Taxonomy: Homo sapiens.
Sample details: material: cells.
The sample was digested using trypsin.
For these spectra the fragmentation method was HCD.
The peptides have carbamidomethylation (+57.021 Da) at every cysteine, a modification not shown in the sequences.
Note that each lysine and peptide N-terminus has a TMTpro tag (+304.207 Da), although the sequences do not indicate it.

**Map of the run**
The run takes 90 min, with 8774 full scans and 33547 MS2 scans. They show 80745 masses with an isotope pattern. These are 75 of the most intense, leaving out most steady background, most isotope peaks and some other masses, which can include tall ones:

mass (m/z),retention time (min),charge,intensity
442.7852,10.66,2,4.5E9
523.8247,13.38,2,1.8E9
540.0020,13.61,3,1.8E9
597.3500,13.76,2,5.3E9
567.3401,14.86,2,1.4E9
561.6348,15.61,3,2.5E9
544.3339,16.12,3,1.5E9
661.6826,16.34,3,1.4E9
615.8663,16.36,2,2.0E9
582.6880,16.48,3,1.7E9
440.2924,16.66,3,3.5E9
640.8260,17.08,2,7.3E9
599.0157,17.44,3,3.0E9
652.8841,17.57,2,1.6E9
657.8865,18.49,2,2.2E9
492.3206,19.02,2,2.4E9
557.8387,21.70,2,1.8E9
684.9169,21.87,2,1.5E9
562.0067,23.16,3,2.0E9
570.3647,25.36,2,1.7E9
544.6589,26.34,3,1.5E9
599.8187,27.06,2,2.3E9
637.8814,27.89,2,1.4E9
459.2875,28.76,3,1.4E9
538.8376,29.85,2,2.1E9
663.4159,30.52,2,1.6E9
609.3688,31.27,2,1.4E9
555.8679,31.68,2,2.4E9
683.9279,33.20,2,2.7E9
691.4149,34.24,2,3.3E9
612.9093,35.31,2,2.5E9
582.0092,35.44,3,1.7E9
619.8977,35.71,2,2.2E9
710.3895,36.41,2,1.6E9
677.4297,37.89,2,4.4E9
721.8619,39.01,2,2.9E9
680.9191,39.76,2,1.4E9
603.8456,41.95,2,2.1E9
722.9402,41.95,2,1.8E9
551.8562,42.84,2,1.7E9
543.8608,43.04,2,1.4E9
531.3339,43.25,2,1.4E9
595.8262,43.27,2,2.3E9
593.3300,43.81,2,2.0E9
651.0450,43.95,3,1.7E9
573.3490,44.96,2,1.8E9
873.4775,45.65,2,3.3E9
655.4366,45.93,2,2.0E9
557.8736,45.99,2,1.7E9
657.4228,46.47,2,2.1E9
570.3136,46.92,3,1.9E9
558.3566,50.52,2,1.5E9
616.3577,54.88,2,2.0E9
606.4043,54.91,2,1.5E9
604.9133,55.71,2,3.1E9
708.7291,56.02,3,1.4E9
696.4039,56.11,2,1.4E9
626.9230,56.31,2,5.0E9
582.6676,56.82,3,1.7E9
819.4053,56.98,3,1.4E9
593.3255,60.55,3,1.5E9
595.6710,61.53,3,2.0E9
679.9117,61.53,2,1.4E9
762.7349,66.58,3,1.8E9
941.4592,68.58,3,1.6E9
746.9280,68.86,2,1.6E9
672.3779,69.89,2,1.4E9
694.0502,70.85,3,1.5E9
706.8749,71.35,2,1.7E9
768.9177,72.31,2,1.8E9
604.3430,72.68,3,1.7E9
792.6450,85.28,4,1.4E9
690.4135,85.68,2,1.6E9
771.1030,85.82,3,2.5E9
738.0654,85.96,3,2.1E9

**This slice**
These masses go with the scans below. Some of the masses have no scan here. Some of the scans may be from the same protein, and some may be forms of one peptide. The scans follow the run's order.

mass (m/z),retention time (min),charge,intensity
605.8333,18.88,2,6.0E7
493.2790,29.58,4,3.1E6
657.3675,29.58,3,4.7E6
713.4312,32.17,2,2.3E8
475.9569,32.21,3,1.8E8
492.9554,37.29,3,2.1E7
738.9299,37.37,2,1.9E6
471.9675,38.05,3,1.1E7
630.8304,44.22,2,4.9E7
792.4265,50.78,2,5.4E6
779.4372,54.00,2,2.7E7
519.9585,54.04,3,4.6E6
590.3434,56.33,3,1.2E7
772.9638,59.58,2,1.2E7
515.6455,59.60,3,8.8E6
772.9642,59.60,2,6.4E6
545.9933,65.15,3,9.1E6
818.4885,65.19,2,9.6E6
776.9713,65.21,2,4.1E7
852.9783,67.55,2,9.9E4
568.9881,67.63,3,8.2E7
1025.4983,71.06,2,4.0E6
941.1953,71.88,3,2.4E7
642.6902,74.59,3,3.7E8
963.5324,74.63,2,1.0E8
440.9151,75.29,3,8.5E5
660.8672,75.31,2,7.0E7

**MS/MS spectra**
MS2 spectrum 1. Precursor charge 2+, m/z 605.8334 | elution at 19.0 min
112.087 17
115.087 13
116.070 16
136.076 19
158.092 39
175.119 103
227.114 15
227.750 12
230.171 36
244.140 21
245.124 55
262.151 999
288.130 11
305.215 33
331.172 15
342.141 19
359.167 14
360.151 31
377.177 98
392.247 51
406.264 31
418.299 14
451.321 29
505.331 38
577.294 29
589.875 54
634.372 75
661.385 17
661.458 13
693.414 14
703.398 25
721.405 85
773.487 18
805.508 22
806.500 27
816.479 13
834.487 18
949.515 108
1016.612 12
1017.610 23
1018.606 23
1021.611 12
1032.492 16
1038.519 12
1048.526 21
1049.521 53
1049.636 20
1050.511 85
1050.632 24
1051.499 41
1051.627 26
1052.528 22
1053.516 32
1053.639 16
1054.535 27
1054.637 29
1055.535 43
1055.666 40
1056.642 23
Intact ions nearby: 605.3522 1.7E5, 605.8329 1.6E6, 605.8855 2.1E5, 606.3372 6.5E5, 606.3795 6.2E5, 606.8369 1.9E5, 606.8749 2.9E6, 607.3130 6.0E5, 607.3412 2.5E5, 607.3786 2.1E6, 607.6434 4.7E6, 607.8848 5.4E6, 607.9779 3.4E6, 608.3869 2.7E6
Peak assignments:
- y2, 262.151
- b6, 949.515
- y1, 175.119
- y3, 377.177
- b4, 721.405
- b3, 634.372
- y2-NH3, 245.124
- b1, 392.247
- y1-NH3, 158.092
- b2, 505.331
- whole tag, 305.215
- y3-NH3, 360.151
- y5, 577.294
- b4-H2O, 703.398
- y2-H2O, 244.140
- b5, 834.487
- immonium R-NH3, 112.087
- y3-H2O, 359.167
- a4, 693.414
- b5-H2O, 816.479
Top hit: SLESIN[Deamidated]SR - 0.99

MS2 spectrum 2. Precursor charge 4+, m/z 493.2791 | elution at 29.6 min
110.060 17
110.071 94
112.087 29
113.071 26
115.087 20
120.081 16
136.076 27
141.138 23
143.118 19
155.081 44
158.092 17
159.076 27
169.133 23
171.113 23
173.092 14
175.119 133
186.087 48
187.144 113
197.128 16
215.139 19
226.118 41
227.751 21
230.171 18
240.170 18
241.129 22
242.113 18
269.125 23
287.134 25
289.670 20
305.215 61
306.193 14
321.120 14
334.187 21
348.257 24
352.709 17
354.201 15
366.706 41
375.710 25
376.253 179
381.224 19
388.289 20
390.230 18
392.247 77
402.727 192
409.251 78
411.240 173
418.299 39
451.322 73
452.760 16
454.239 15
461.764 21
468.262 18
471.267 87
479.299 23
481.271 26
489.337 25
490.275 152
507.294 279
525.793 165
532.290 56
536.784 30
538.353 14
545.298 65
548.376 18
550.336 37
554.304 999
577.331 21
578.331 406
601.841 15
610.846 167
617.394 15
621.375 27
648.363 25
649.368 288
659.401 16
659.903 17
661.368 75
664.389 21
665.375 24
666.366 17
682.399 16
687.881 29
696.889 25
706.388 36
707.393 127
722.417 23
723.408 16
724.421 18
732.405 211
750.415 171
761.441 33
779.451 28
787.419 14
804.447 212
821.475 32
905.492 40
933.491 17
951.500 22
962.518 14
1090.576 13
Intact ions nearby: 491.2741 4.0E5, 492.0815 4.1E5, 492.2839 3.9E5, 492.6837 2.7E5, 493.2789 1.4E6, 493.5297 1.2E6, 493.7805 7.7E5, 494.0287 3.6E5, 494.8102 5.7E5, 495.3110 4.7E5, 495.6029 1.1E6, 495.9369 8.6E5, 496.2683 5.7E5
Peak assignments:
- y11(2+), 554.304
- b3, 578.331
- b4, 649.368
- b2, 507.294
- y7-NH3, 804.447
- y15(2+), 732.405
- y7-NH3(2+), 402.727
- b1, 376.253
- y7(2+), 411.240
- b5, 750.415
- y12(2+), 610.846
- y10(2+), 525.793
- y9(2+), 490.275
- y1, 175.119
- y6-NH3, 707.393
- int(TL-CO), 187.144
- y4, 471.267
- y13(2+), 661.368
- y11-H2O(2+), 545.298
- whole tag, 305.215
- y16(3+), 532.290
- int(GAG), 186.087
- int(AT-H2O), 155.081
- y15(4+), 366.706
- int(PQ), 226.118
- y8-NH3, 905.492
- a3, 550.336
- y7, 821.475
- immonium R-NH3, 112.087
- y14-H2O(2+), 687.881
- int(GT), 159.076
- a4, 621.375
- y9-H2O(2+), 481.271
- y14(2+), 696.889
- int(GAGT), 287.134
- a1, 348.257
- a5, 722.417
- int(LG), 171.113
- a2, 479.299
- y8(2+), 461.764
- int(TL), 215.139
- int(LG-CO), 143.118
- y6, 724.421
- y1-NH3, 158.092
- int(TL-H2O), 197.128
- y15-H2O(2+), 723.408
- y8-H2O(2+), 452.760
- y6-NH3(2+), 354.201
- y4-NH3, 454.239
- y12-H2O(2+), 601.841
- y9-NH3, 962.518
- int(AT), 173.092
- y11-NH3, 1090.576
Top hit: AMAATLGAGTPPRPQAR - 0.99

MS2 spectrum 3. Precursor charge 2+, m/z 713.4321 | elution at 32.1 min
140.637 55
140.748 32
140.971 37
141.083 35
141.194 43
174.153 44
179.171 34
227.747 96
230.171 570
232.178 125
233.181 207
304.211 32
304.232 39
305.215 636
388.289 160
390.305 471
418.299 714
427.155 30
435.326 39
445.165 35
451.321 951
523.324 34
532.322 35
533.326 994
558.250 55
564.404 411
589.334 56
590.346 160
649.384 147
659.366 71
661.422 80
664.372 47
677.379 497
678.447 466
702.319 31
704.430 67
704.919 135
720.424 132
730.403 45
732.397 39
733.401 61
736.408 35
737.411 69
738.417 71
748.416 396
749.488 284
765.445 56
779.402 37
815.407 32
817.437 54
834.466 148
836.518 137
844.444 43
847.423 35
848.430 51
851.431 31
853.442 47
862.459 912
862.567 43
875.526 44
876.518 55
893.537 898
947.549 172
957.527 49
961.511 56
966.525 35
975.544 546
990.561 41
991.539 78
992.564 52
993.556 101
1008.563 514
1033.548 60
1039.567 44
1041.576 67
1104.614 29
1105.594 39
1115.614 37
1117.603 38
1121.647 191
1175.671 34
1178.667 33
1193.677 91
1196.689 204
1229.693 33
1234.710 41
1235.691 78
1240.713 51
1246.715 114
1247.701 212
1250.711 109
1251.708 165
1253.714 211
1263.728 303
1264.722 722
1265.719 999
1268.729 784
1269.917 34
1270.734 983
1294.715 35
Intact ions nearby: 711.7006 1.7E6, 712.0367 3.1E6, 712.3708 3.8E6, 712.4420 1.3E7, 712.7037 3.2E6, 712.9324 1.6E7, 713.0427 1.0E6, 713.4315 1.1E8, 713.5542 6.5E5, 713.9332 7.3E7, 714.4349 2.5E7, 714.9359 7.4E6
Peak assignments:
- b2, 533.326
- y1, 451.321
- b6, 862.459
- y6, 893.537
- b1, 418.299
- whole tag, 305.215
- b7, 975.544
- y7, 1008.563
- b4, 677.379
- a1, 390.305
- y3, 678.447
- y2, 564.404
- b5, 748.416
- y4, 749.488
- a7, 947.549
- b3, 590.346
- a6, 834.466
- a4, 649.384
- y5, 836.518
- precursor-NH3(2+), 704.919
- a5, 720.424
- y3-NH3, 661.422
- y7-NH3, 991.539
- b4-H2O, 659.366
- precursor-H2O(2+), 704.430
- y6-NH3, 876.518
- b7-H2O, 957.527
- b5-H2O, 730.403
- y6-H2O, 875.526
- b6-H2O, 844.444
- y7-H2O, 990.561
Top hit: IDGSANLK - 0.99

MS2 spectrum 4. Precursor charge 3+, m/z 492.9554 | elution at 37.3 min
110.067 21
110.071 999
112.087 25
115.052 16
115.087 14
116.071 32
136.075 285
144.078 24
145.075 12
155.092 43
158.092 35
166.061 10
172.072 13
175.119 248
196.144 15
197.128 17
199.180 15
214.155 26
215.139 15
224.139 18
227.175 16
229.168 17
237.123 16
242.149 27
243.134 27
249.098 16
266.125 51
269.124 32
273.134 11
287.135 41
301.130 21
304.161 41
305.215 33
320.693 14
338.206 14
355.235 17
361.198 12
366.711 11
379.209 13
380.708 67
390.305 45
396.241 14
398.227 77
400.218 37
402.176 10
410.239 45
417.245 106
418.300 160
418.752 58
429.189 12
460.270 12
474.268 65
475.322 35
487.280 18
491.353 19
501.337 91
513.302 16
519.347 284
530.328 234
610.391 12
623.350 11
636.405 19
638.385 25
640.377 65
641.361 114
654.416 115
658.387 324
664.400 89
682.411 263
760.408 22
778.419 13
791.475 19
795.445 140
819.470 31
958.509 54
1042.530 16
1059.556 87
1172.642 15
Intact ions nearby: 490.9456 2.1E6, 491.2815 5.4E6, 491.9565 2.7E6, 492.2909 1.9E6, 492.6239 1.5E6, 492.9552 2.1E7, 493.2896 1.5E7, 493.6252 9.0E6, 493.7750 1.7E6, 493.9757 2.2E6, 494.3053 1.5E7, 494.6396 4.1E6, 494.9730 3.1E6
Peak assignments:
- immonium H, 110.071
- y5, 658.387
- immonium Y, 136.075
- b2, 519.347
- b3, 682.411
- y1, 175.119
- y4, 530.328
- b1, 418.300
- y6, 795.445
- a3, 654.416
- y5-NH3, 641.361
- y3, 417.245
- b2-H2O, 501.337
- b3-H2O, 664.400
- y8, 1059.556
- y6(2+), 398.227
- y5-H2O, 640.377
- b5(2+), 474.268
- y7, 958.509
- int(HQ), 266.125
- a1, 390.305
- b4(2+), 410.239
- y2, 304.161
- y2-NH3, 287.135
- y3-NH3, 400.218
- y1-NH3, 158.092
- whole tag, 305.215
- b4, 819.470
- int(LE), 243.134
- int(QL), 242.149
- int(QL-CO), 214.155
- immonium R-NH3, 112.087
- int(YH), 301.130
- a2, 491.353
- a4, 791.475
- precursor-NH3(3+), 487.280
- int(QLL), 355.235
- y8-NH3, 1042.530
- int(LL), 227.175
- y4-NH3, 513.302
- int(LL-CO), 199.180
- int(LE-CO), 215.139
- y5-H2O(2+), 320.693
- y6-NH3, 778.419
- int(HQL), 379.209
- int(YHQ), 429.189
- int(YH-CO), 273.134
- int(TYH), 402.176
Top hit: LTYHQLLER - 0.99

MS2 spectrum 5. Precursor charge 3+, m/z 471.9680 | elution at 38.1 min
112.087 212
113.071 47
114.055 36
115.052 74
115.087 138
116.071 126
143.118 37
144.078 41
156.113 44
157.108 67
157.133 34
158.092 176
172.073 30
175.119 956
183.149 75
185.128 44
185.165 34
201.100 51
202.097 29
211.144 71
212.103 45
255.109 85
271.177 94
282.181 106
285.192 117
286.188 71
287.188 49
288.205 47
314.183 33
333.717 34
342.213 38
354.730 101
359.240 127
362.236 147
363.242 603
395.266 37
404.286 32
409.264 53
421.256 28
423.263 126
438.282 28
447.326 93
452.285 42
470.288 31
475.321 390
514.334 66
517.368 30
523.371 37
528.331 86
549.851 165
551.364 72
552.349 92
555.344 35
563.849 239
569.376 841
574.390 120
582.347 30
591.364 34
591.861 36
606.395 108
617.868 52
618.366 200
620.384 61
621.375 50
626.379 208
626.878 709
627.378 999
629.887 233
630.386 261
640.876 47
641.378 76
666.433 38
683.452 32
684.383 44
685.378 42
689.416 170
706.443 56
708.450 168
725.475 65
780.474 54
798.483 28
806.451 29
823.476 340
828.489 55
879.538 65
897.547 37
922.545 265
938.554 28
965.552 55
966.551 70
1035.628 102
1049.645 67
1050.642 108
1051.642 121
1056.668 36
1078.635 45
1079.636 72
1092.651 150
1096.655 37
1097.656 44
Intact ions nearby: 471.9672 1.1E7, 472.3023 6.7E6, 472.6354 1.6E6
Peak assignments:
- y1, 175.119
- y5, 569.376
- y6(2+), 363.242
- b2, 475.321
- y7-NH3, 823.476
- y8-NH3, 922.545
- b8(2+), 563.849
- immonium R-NH3, 112.087
- y1-NH3, 158.092
- b4, 689.416
- y6-NH3, 708.450
- b1, 362.236
- y3, 359.240
- b5(2+), 423.263
- b3, 574.390
- y5(2+), 285.192
- int(PLA), 282.181
- y9-NH3, 1035.628
- y6-NH3(2+), 354.730
- y2-NH3, 271.177
- a2, 447.326
- y5-NH3, 552.349
- b7(2+), 528.331
- int(PL-CO), 183.149
- int(PL), 211.144
- y1-H2O, 157.108
- y6, 725.475
- b9(2+), 620.384
- b5-NH3, 828.489
- y2, 288.205
- int(LA), 185.128
- y3-NH3, 342.213
- int(PLAL), 395.266
- int(LA-CO), 157.133
- y8(2+), 470.288
- int(RPLA), 438.282
Top hit: GLVDRPLALR - 0.99

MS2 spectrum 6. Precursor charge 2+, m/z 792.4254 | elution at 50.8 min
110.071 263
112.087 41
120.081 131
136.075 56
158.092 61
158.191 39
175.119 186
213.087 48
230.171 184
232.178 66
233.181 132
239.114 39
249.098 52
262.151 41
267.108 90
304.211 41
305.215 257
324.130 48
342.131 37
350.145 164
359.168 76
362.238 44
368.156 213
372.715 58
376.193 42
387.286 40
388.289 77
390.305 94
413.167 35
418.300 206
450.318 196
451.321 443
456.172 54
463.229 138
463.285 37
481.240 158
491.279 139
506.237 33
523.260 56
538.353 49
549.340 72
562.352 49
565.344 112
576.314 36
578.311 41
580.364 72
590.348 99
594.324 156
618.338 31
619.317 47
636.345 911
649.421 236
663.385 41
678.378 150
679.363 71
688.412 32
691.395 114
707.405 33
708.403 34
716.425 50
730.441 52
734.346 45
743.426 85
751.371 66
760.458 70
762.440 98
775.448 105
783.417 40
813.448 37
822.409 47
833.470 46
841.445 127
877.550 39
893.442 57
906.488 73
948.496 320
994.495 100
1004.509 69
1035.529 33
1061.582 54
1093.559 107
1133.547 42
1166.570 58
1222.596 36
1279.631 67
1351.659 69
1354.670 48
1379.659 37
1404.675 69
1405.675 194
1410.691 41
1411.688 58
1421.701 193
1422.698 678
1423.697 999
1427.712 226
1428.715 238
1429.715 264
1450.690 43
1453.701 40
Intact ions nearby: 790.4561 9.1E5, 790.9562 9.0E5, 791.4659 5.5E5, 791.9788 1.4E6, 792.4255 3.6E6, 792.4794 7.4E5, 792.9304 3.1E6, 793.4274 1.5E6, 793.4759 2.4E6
Peak assignments:
- y5, 636.345
- b7, 948.496
- whole tag, 305.215
- y1, 175.119
- b2, 491.279
- immonium F, 120.081
- b4, 691.395
- y10, 1093.559
- y9, 994.495
- b3, 590.348
- b5, 762.440
- y3-NH3, 359.168
- y6, 751.371
- y1-NH3, 158.092
- y8, 893.442
- y4, 523.260
- b8, 1061.582
- a3, 562.352
- y7, 822.409
- y5-NH3, 619.317
- b6, 833.470
- y6-NH3, 734.346
- b1, 362.238
- y3, 376.193
- y2, 262.151
- immonium R-NH3, 112.087
- precursor-H2O(2+), 783.417
- a2, 463.285
- y11, 1222.596
- y4-NH3, 506.237
- y5-H2O, 618.338
Top hit: GEVTAADLFNSR - 0.99
Probable co-eluting peptide: IMEYYEK (2+, m/z 792.44): y1 451.321, b2 549.340, y2 580.364, b3 678.378, y3 743.426, b4 841.445, y4 906.488, b5 1004.509, y5 1035.529, b6 1133.547, y6 1166.570

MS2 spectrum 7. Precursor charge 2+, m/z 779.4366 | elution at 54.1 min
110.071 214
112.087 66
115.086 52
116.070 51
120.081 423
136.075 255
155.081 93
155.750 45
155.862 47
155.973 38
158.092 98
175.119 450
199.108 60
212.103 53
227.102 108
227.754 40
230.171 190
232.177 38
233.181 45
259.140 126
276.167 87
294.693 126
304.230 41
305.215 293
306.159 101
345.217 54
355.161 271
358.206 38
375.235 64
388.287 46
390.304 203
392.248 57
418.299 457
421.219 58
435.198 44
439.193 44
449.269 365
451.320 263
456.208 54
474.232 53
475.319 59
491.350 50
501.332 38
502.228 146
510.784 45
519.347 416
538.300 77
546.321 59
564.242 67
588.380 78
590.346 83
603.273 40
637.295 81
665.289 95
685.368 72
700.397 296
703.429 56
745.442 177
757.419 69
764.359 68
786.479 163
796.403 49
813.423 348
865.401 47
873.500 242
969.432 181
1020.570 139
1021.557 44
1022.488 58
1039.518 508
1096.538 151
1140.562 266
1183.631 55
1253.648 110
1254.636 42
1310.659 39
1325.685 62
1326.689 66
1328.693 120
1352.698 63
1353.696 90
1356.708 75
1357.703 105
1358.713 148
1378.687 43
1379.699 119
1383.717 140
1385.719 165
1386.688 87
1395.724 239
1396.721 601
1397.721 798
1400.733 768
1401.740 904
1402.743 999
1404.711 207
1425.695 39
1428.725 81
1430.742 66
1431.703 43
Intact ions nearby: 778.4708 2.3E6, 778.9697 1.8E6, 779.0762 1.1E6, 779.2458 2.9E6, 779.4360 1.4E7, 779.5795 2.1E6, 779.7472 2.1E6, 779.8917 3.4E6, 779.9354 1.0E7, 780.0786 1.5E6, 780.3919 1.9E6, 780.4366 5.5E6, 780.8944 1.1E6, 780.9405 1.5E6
Peak assignments:
- y8, 1039.518
- b1, 418.299
- y1, 175.119
- immonium F, 120.081
- b2, 519.347
- y6, 813.423
- whole tag, 305.215
- int(PEQ), 355.161
- y9, 1140.562
- immonium Y, 136.075
- b5, 873.500
- a1, 390.304
- b4, 745.442
- int(PEQF), 502.228
- b6, 1020.570
- y2-NH3, 259.140
- y1-NH3, 158.092
- int(PEQFY), 665.289
- y2, 276.167
- y4, 538.300
- y5, 685.368
- int(PEQFYV), 764.359
- immonium R-NH3, 112.087
- y3, 375.235
- y8-NH3, 1022.488
- b7, 1183.631
- int(TPEQ), 456.208
- a2, 491.350
- y6-NH3, 796.403
- y3-NH3, 358.206
- b2-H2O, 501.332
Top hit: LTPEQFYVTR - 0.99

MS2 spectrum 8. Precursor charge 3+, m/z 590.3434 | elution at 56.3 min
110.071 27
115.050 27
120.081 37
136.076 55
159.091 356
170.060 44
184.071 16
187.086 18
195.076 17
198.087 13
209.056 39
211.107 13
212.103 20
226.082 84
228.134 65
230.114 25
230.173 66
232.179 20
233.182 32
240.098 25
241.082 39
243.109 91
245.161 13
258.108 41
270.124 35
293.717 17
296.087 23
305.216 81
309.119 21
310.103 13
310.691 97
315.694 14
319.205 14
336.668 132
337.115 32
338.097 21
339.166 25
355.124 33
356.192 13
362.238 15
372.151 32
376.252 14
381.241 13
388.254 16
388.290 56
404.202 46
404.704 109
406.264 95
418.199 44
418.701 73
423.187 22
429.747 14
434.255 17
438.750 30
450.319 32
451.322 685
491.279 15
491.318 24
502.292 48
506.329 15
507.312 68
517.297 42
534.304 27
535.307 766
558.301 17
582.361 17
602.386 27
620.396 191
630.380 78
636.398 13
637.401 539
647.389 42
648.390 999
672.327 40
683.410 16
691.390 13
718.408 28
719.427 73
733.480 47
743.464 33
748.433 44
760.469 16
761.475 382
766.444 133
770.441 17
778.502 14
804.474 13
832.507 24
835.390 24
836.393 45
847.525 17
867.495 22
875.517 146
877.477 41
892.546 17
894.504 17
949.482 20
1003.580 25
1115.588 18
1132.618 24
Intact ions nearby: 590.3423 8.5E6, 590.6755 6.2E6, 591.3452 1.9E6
Peak assignments:
- b3, 648.390
- b2, 535.307
- y1, 451.322
- y2, 637.401
- b4, 761.475
- immonium W, 159.091
- a3, 620.396
- b5, 875.517
- y3, 766.444
- y2-NH3(2+), 310.691
- b1, 406.264
- int(NQ), 243.109
- whole tag, 305.216
- b3-H2O, 630.380
- a2, 507.312
- int(LN), 228.134
- a4, 733.480
- y3-H2O, 748.433
- b2-H2O, 517.297
- y4-NH3, 877.477
- int(QE), 258.108
- b4-H2O, 743.464
- int(NQE), 372.151
- y4-H2O(2+), 438.750
- int(QE-CO), 230.114
- int(QE-H2O), 240.098
- b6, 1003.580
- b7, 1132.618
- b7-NH3, 1115.588
- a5, 847.525
- y4, 894.504
- y2(2+), 319.205
- int(LNQ), 356.192
Top hit: TEILNQEWK - 0.99

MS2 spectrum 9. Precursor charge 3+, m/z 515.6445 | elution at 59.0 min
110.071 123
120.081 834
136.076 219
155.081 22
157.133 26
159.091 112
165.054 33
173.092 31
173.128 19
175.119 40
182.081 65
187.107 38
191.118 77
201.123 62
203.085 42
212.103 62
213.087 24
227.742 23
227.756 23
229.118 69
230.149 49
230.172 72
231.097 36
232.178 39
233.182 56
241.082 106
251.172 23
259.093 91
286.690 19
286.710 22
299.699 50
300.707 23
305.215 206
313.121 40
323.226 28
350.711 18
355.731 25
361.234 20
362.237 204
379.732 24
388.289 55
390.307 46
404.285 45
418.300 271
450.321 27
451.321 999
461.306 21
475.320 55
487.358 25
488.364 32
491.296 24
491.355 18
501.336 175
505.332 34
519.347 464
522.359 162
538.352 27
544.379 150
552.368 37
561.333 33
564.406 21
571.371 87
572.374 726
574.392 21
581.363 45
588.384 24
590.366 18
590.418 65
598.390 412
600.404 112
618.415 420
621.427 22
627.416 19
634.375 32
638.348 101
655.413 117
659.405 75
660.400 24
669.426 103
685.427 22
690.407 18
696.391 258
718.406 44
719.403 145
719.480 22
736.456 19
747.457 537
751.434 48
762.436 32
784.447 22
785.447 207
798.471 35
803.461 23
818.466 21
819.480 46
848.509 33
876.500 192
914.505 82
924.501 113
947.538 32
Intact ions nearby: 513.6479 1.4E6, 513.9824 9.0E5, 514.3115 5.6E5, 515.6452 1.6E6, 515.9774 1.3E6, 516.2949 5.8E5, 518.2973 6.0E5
Peak assignments:
- y1, 451.321
- immonium F, 120.081
- b4, 747.457
- b2, 519.347
- b3, 618.415
- y2, 598.390
- b1, 418.300
- whole tag, 305.215
- b5, 876.500
- b2-H2O, 501.336
- b3-H2O, 600.404
- int(EE-H2O), 241.082
- y3, 669.426
- int(EE), 259.093
- int(VE), 229.118
- a3, 590.418
- int(TV), 201.123
- y2(2+), 299.699
- a1, 390.307
- y2-NH3, 581.363
- int(EE-CO), 231.097
- y4, 798.471
- a5, 848.509
- b6, 947.538
- int(TV-CO), 173.128
- a2, 491.355
Top hit: LTVEEAFK - 0.99

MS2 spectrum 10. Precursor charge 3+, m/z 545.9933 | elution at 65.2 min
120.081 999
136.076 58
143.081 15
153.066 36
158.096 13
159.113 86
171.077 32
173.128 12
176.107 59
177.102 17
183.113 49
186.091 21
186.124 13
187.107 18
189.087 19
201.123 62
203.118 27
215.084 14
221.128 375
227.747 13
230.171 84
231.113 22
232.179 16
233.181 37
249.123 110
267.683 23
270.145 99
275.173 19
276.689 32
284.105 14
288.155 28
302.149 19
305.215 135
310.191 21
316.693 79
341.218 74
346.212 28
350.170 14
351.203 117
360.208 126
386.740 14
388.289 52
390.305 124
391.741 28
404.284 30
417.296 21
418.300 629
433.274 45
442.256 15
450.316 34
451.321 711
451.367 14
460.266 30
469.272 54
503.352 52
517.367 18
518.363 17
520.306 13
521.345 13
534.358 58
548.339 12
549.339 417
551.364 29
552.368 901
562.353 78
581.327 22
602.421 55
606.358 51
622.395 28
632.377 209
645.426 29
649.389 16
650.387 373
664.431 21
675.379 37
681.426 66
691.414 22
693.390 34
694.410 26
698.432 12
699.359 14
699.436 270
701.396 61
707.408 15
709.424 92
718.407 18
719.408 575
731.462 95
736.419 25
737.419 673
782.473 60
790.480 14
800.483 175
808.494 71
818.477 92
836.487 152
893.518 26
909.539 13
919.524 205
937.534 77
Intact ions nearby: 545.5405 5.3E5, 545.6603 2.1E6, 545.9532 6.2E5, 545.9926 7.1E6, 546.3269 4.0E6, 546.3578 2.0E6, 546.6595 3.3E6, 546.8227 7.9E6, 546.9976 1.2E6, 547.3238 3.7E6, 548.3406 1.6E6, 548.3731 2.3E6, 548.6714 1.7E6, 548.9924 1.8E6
Peak assignments:
- immonium F, 120.081
- y2, 552.368
- y1, 451.321
- b4, 737.419
- b1, 418.300
- b4-H2O, 719.408
- b2, 549.339
- int(TF-CO), 221.128
- b3, 650.387
- y3, 699.436
- b3-H2O, 632.377
- b6-H2O, 919.524
- y4, 800.483
- b5, 836.487
- whole tag, 305.215
- a1, 390.305
- int(TF), 249.123
- int(TSV-H2O), 270.145
- a4, 709.424
- b5-H2O, 818.477
- int(SV-CO), 159.113
- b6, 937.534
- y3-H2O(2+), 341.218
- a5, 808.494
- y3-H2O, 681.426
- int(VT), 201.123
- y4-H2O, 782.473
- y2-H2O, 534.358
- int(VT-H2O), 183.113
- y2(2+), 276.689
- int(TS-H2O), 171.077
- int(TSV), 288.155
- a3, 622.395
- y4-H2O(2+), 391.741
- y2-H2O(2+), 267.683
- int(TF-H2O), 231.113
- int(TS), 189.087
- int(SV), 187.107
- int(TFT), 350.170
- a2, 521.345
- a6, 909.539
- int(VT-CO), 173.128
Top hit: IMTSVTFTK - 0.99

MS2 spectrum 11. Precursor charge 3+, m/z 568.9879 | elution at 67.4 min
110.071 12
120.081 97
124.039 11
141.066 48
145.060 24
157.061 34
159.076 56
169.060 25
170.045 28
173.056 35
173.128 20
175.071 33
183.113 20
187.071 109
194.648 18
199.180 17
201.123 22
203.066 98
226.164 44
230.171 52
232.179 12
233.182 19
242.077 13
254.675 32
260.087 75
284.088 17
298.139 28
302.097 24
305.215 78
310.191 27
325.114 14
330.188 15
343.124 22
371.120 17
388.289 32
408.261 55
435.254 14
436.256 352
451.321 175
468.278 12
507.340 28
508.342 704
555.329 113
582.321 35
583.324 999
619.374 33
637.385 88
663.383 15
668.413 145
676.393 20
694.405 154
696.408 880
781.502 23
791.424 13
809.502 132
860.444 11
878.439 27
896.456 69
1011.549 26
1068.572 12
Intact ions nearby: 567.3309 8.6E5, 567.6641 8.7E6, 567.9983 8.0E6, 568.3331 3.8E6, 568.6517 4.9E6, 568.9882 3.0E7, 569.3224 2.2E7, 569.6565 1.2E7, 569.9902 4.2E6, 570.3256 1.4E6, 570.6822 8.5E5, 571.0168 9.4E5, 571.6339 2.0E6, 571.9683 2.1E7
Peak assignments:
- b2, 583.324
- b3, 696.408
- y2, 508.342
- b1, 436.256
- y1, 451.321
- y4, 694.405
- a3, 668.413
- a2, 555.329
- int(GE), 187.071
- int(SD), 203.066
- immonium F, 120.081
- y3, 637.385
- whole tag, 305.215
- int(SDG), 260.087
- int(GE-CO), 159.076
- a1, 408.261
- y1(2+), 226.164
- int(DG), 173.056
- y3-H2O, 619.374
- int(SD-CO), 175.071
- y2(2+), 254.675
- y3-H2O(2+), 310.191
- b6, 1011.549
- int(GE-H2O), 169.060
- int(DGE), 302.097
- int(DG-CO), 145.060
- int(LS), 201.123
- y4-H2O, 676.393
- int(LS-CO), 173.128
- int(LS-H2O), 183.113
- int(DGE-H2O), 284.088
- int(SDG-H2O), 242.077
- y5-H2O, 791.424
- b7, 1068.572
Top hit: MFILSDGEGK - 0.99

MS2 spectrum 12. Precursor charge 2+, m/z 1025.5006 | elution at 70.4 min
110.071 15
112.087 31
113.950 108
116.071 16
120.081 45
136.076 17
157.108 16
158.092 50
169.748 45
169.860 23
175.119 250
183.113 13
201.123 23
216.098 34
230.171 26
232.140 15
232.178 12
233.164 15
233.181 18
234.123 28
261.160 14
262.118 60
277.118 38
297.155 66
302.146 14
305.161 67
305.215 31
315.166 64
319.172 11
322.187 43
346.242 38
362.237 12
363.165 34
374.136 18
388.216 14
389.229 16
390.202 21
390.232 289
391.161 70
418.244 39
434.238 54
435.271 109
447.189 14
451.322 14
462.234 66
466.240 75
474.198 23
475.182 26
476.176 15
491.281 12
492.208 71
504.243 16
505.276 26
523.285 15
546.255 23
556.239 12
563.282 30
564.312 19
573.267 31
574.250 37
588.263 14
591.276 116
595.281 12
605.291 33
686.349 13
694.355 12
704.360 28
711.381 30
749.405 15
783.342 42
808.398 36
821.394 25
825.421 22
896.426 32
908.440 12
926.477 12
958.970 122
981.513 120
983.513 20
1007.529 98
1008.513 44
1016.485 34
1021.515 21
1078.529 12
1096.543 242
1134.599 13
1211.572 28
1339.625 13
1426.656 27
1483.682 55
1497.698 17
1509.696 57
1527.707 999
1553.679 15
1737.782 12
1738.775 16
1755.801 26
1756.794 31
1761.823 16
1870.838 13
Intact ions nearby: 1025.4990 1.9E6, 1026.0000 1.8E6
Peak assignments: none made
Top hit: not identified

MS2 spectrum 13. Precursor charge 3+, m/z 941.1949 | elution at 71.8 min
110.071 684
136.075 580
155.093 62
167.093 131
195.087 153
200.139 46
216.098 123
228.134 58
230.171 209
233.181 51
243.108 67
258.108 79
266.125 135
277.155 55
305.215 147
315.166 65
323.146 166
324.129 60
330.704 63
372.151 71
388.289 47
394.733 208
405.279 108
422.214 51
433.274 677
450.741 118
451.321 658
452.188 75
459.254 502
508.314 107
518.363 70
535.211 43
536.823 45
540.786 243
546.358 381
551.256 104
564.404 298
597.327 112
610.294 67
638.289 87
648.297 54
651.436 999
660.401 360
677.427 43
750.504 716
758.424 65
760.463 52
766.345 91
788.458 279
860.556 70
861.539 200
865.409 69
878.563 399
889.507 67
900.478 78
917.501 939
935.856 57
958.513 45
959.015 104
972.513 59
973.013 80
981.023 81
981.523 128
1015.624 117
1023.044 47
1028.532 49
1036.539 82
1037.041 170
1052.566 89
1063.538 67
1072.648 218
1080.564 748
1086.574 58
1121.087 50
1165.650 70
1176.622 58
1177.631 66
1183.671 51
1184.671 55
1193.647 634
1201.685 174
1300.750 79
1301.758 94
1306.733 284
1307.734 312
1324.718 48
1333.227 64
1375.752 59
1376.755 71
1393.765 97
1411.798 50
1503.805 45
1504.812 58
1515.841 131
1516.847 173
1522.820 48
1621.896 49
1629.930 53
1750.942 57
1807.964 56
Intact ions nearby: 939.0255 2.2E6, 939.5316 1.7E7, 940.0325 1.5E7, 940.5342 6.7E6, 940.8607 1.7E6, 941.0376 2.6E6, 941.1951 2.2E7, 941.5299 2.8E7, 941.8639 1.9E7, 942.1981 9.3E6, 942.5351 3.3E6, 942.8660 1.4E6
Peak assignments:
- y3, 651.436
- b5, 917.501
- b6, 1080.564
- y4, 750.504
- immonium H, 110.071
- b1, 433.274
- y1, 451.321
- b7, 1193.647
- immonium Y, 136.075
- y5, 878.563
- b2, 546.358
- b3, 660.401
- b8 13C, 1307.734
- y2, 564.404
- b8, 1306.733
- b4, 788.458
- y7, 1072.648
- y5-NH3, 861.539
- y8, 1201.685
- y11 13C, 1516.847
- b15(2+) 13C, 1037.041
- int(GHQ), 323.146
- int(GH), 195.087
- whole tag, 305.215
- int(HQ), 266.125
- int(GH-CO), 167.093
- y11, 1515.841
- int(SQ), 216.098
- y6, 1015.624
- a1, 405.279
- y6(2+), 508.314
- b9, 1393.765
- y9 13C, 1301.758
- a6, 1052.566
- b15(2+), 1036.539
- b14(2+) 13C, 973.013
- int(QE), 258.108
- y9, 1300.750
- b5-NH3, 900.478
- int(EGHQ), 452.188
- int(NQE), 372.151
- b9-H2O 13C, 1376.755
- a2, 518.363
- a7, 1165.650
- y5-H2O, 860.556
- b6-NH3, 1063.538
- int(NQ), 243.108
- a5, 889.507
- b7-NH3 13C, 1177.631
- int(SQV), 315.166
- y11(2+), 758.424
- int(EGH), 324.129
- b9-H2O, 1375.752
- b14(2+), 972.513
- b10-H2O 13C, 1504.812
- b7-NH3, 1176.622
- int(IN), 228.134
- y8-H2O 13C, 1184.671
- int(YL), 277.155
- a4, 760.463
- int(GHQV), 422.214
- y8-H2O, 1183.671
- b17-NH3(2+), 1121.087
- y10-NH3, 1411.798
- int(IN-CO), 200.139
- y7(2+), 536.823
- b10-H2O, 1503.805
- int(NQEY), 535.211
Top hit: QINQEYLISQVEGHQVSLK - 0.99

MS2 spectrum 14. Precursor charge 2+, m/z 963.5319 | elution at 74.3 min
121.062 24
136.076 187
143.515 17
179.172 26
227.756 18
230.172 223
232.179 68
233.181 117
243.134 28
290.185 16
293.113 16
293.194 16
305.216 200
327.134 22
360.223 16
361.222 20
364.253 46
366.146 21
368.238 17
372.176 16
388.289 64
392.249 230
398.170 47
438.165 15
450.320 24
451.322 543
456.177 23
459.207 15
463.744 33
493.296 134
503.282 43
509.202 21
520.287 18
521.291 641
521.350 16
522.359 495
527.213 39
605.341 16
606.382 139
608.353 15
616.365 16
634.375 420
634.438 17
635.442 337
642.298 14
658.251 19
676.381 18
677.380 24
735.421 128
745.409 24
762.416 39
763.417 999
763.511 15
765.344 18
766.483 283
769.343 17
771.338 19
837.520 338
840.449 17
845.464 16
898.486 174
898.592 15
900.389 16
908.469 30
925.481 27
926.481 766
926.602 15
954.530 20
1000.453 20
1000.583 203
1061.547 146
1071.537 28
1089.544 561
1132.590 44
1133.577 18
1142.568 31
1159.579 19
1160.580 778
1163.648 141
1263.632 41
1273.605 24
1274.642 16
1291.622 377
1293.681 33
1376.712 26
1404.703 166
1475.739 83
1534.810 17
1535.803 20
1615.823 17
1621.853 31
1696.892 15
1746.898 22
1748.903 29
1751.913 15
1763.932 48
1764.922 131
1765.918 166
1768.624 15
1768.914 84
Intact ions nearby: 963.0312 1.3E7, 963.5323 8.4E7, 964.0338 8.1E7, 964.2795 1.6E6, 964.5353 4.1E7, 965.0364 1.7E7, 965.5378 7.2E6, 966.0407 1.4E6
Peak assignments:
- b4, 763.417
- b7, 1160.580
- b5, 926.481
- b2, 521.291
- b6, 1089.544
- y1, 451.322
- y2, 522.359
- b3, 634.375
- b8, 1291.622
- y5, 837.520
- y3, 635.442
- y4, 766.483
- b1, 392.249
- y6, 1000.583
- whole tag, 305.216
- immonium Y, 136.076
- a5, 898.486
- b9, 1404.703
- a6, 1061.547
- y7, 1163.648
- a3, 606.382
- a2, 493.296
- a4, 735.421
- b10, 1475.739
- int(YYA), 398.170
- a1, 364.253
- a7, 1132.590
- b2-H2O, 503.282
- a8, 1263.632
- int(EYYA), 527.213
- b7-H2O, 1142.568
- b5-H2O, 908.469
- b6-H2O, 1071.537
- int(EI), 243.134
- a9, 1376.712
- b8-H2O, 1273.605
- b4-H2O, 745.409
- int(EYY), 456.177
- int(YY), 327.134
- int(YAM), 366.146
- precursor-H2O(2+), 954.530
- y10 13C, 1535.803
- y10, 1534.810
- int(EY), 293.113
- int(EIE), 372.176
- b3-H2O, 616.365
- int(EYY-H2O), 438.165
Top hit: SEIEYYAMLAK - 0.99

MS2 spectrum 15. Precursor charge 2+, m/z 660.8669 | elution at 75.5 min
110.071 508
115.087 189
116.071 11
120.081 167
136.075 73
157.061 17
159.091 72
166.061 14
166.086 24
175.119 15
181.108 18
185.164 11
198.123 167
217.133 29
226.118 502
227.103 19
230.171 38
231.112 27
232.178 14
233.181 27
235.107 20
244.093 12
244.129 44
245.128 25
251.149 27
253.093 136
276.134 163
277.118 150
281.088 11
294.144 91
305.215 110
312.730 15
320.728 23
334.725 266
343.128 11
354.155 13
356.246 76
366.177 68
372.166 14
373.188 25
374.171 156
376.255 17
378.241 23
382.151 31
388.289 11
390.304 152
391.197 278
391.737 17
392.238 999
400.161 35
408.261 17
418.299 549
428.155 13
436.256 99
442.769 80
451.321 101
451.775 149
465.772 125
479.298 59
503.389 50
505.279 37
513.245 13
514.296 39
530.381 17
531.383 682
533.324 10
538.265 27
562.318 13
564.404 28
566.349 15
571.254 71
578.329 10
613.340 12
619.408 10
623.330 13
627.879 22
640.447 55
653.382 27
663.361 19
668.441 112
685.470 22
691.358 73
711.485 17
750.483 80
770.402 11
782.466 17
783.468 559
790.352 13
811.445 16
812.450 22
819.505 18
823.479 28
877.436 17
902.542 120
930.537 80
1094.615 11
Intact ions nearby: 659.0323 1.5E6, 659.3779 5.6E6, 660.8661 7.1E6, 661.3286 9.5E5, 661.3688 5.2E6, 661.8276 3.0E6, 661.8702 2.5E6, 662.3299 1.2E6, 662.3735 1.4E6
Peak assignments:
- b4(2+), 392.238
- b2, 531.383
- b4, 783.468
- b1, 418.299
- immonium H, 110.071
- int(PQ), 226.118
- y3, 391.197
- immonium F, 120.081
- int(PQ-CO), 198.123
- y2-H2O, 276.134
- y3-NH3, 374.171
- a1, 390.304
- y2-NH3, 277.118
- int(HD), 253.093
- b5(2+), 465.772
- a5, 902.542
- b3, 668.441
- whole tag, 305.215
- y2, 294.144
- b5, 930.537
- int(IHD), 366.177
- a3, 640.447
- a2, 503.389
- b6(2+), 514.296
- int(HDF), 400.161
- int(FP-CO), 217.133
- int(IH), 251.149
- y4, 538.265
- y3-H2O, 373.188
- int(FP), 245.128
- y1, 166.086
- y6, 790.352
- int(IHDF), 513.245
- b7(2+), 578.329
Top hit: IIHDFPQF - 0.99

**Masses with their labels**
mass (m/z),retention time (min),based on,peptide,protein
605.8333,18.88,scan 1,SLESIN[Deamidated]SR,RPL30
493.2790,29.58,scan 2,AMAATLGAGTPPRPQAR,EPPK1
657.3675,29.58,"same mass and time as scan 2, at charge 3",AMAATLGAGTPPRPQAR,EPPK1
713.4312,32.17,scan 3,IDGSANLK,ATP1B3
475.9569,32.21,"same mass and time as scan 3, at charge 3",IDGSANLK,ATP1B3
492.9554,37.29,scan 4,LTYHQLLER,EPPK1
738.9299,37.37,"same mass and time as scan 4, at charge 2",LTYHQLLER,EPPK1
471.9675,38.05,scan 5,GLVDRPLALR,EPPK1
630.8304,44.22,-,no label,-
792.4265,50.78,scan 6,GEVTAADLFNSR,EPPK1
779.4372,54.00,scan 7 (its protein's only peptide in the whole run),LTPEQFYVTR,MSRB2 (rests on one peptide)
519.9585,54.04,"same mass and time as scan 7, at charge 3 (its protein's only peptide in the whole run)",LTPEQFYVTR,MSRB2 (rests on one peptide)
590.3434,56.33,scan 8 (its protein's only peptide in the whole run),TEILNQEWK,EZH2 (rests on one peptide)
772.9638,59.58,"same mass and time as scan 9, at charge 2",LTVEEAFK,EPPK1
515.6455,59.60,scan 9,LTVEEAFK,EPPK1
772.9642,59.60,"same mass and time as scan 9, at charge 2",LTVEEAFK,EPPK1
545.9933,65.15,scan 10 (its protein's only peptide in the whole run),IMTSVTFTK,ECD (rests on one peptide)
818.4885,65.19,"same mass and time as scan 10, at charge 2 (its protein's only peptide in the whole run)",IMTSVTFTK,ECD (rests on one peptide)
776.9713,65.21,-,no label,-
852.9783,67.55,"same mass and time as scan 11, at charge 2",MFILSDGEGK,RPA3
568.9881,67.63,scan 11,MFILSDGEGK,RPA3
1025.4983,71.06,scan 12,no label,-
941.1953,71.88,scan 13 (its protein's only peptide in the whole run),QINQEYLISQVEGHQVSLK,TPRKB (rests on one peptide)
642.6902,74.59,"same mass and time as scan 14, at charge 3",SEIEYYAMLAK,RPL30
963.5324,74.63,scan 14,SEIEYYAMLAK,RPL30
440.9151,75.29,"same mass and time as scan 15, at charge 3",IIHDFPQF,RPA3
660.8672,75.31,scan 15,IIHDFPQF,RPA3

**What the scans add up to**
- Scans 1 and 14: 2 peptides of Large ribosomal subunit protein eL30 (RPL30, P62888). These scans cover residues 10-17 and 58-68 of its 115 residues.
- Scans 2, 4, 5, 6 and 9: 5 peptides of Epiplakin (EPPK1, P58107). These scans cover residues 25-41, 209-217, 384-393, 1623-1630 and 1852-1863 of its 5088 residues.
- Scans 11 and 15: 2 peptides of Replication protein A 14 kDa subunit (RPA3, P35244). These scans cover residues 40-49 and 105-112 of its 121 residues.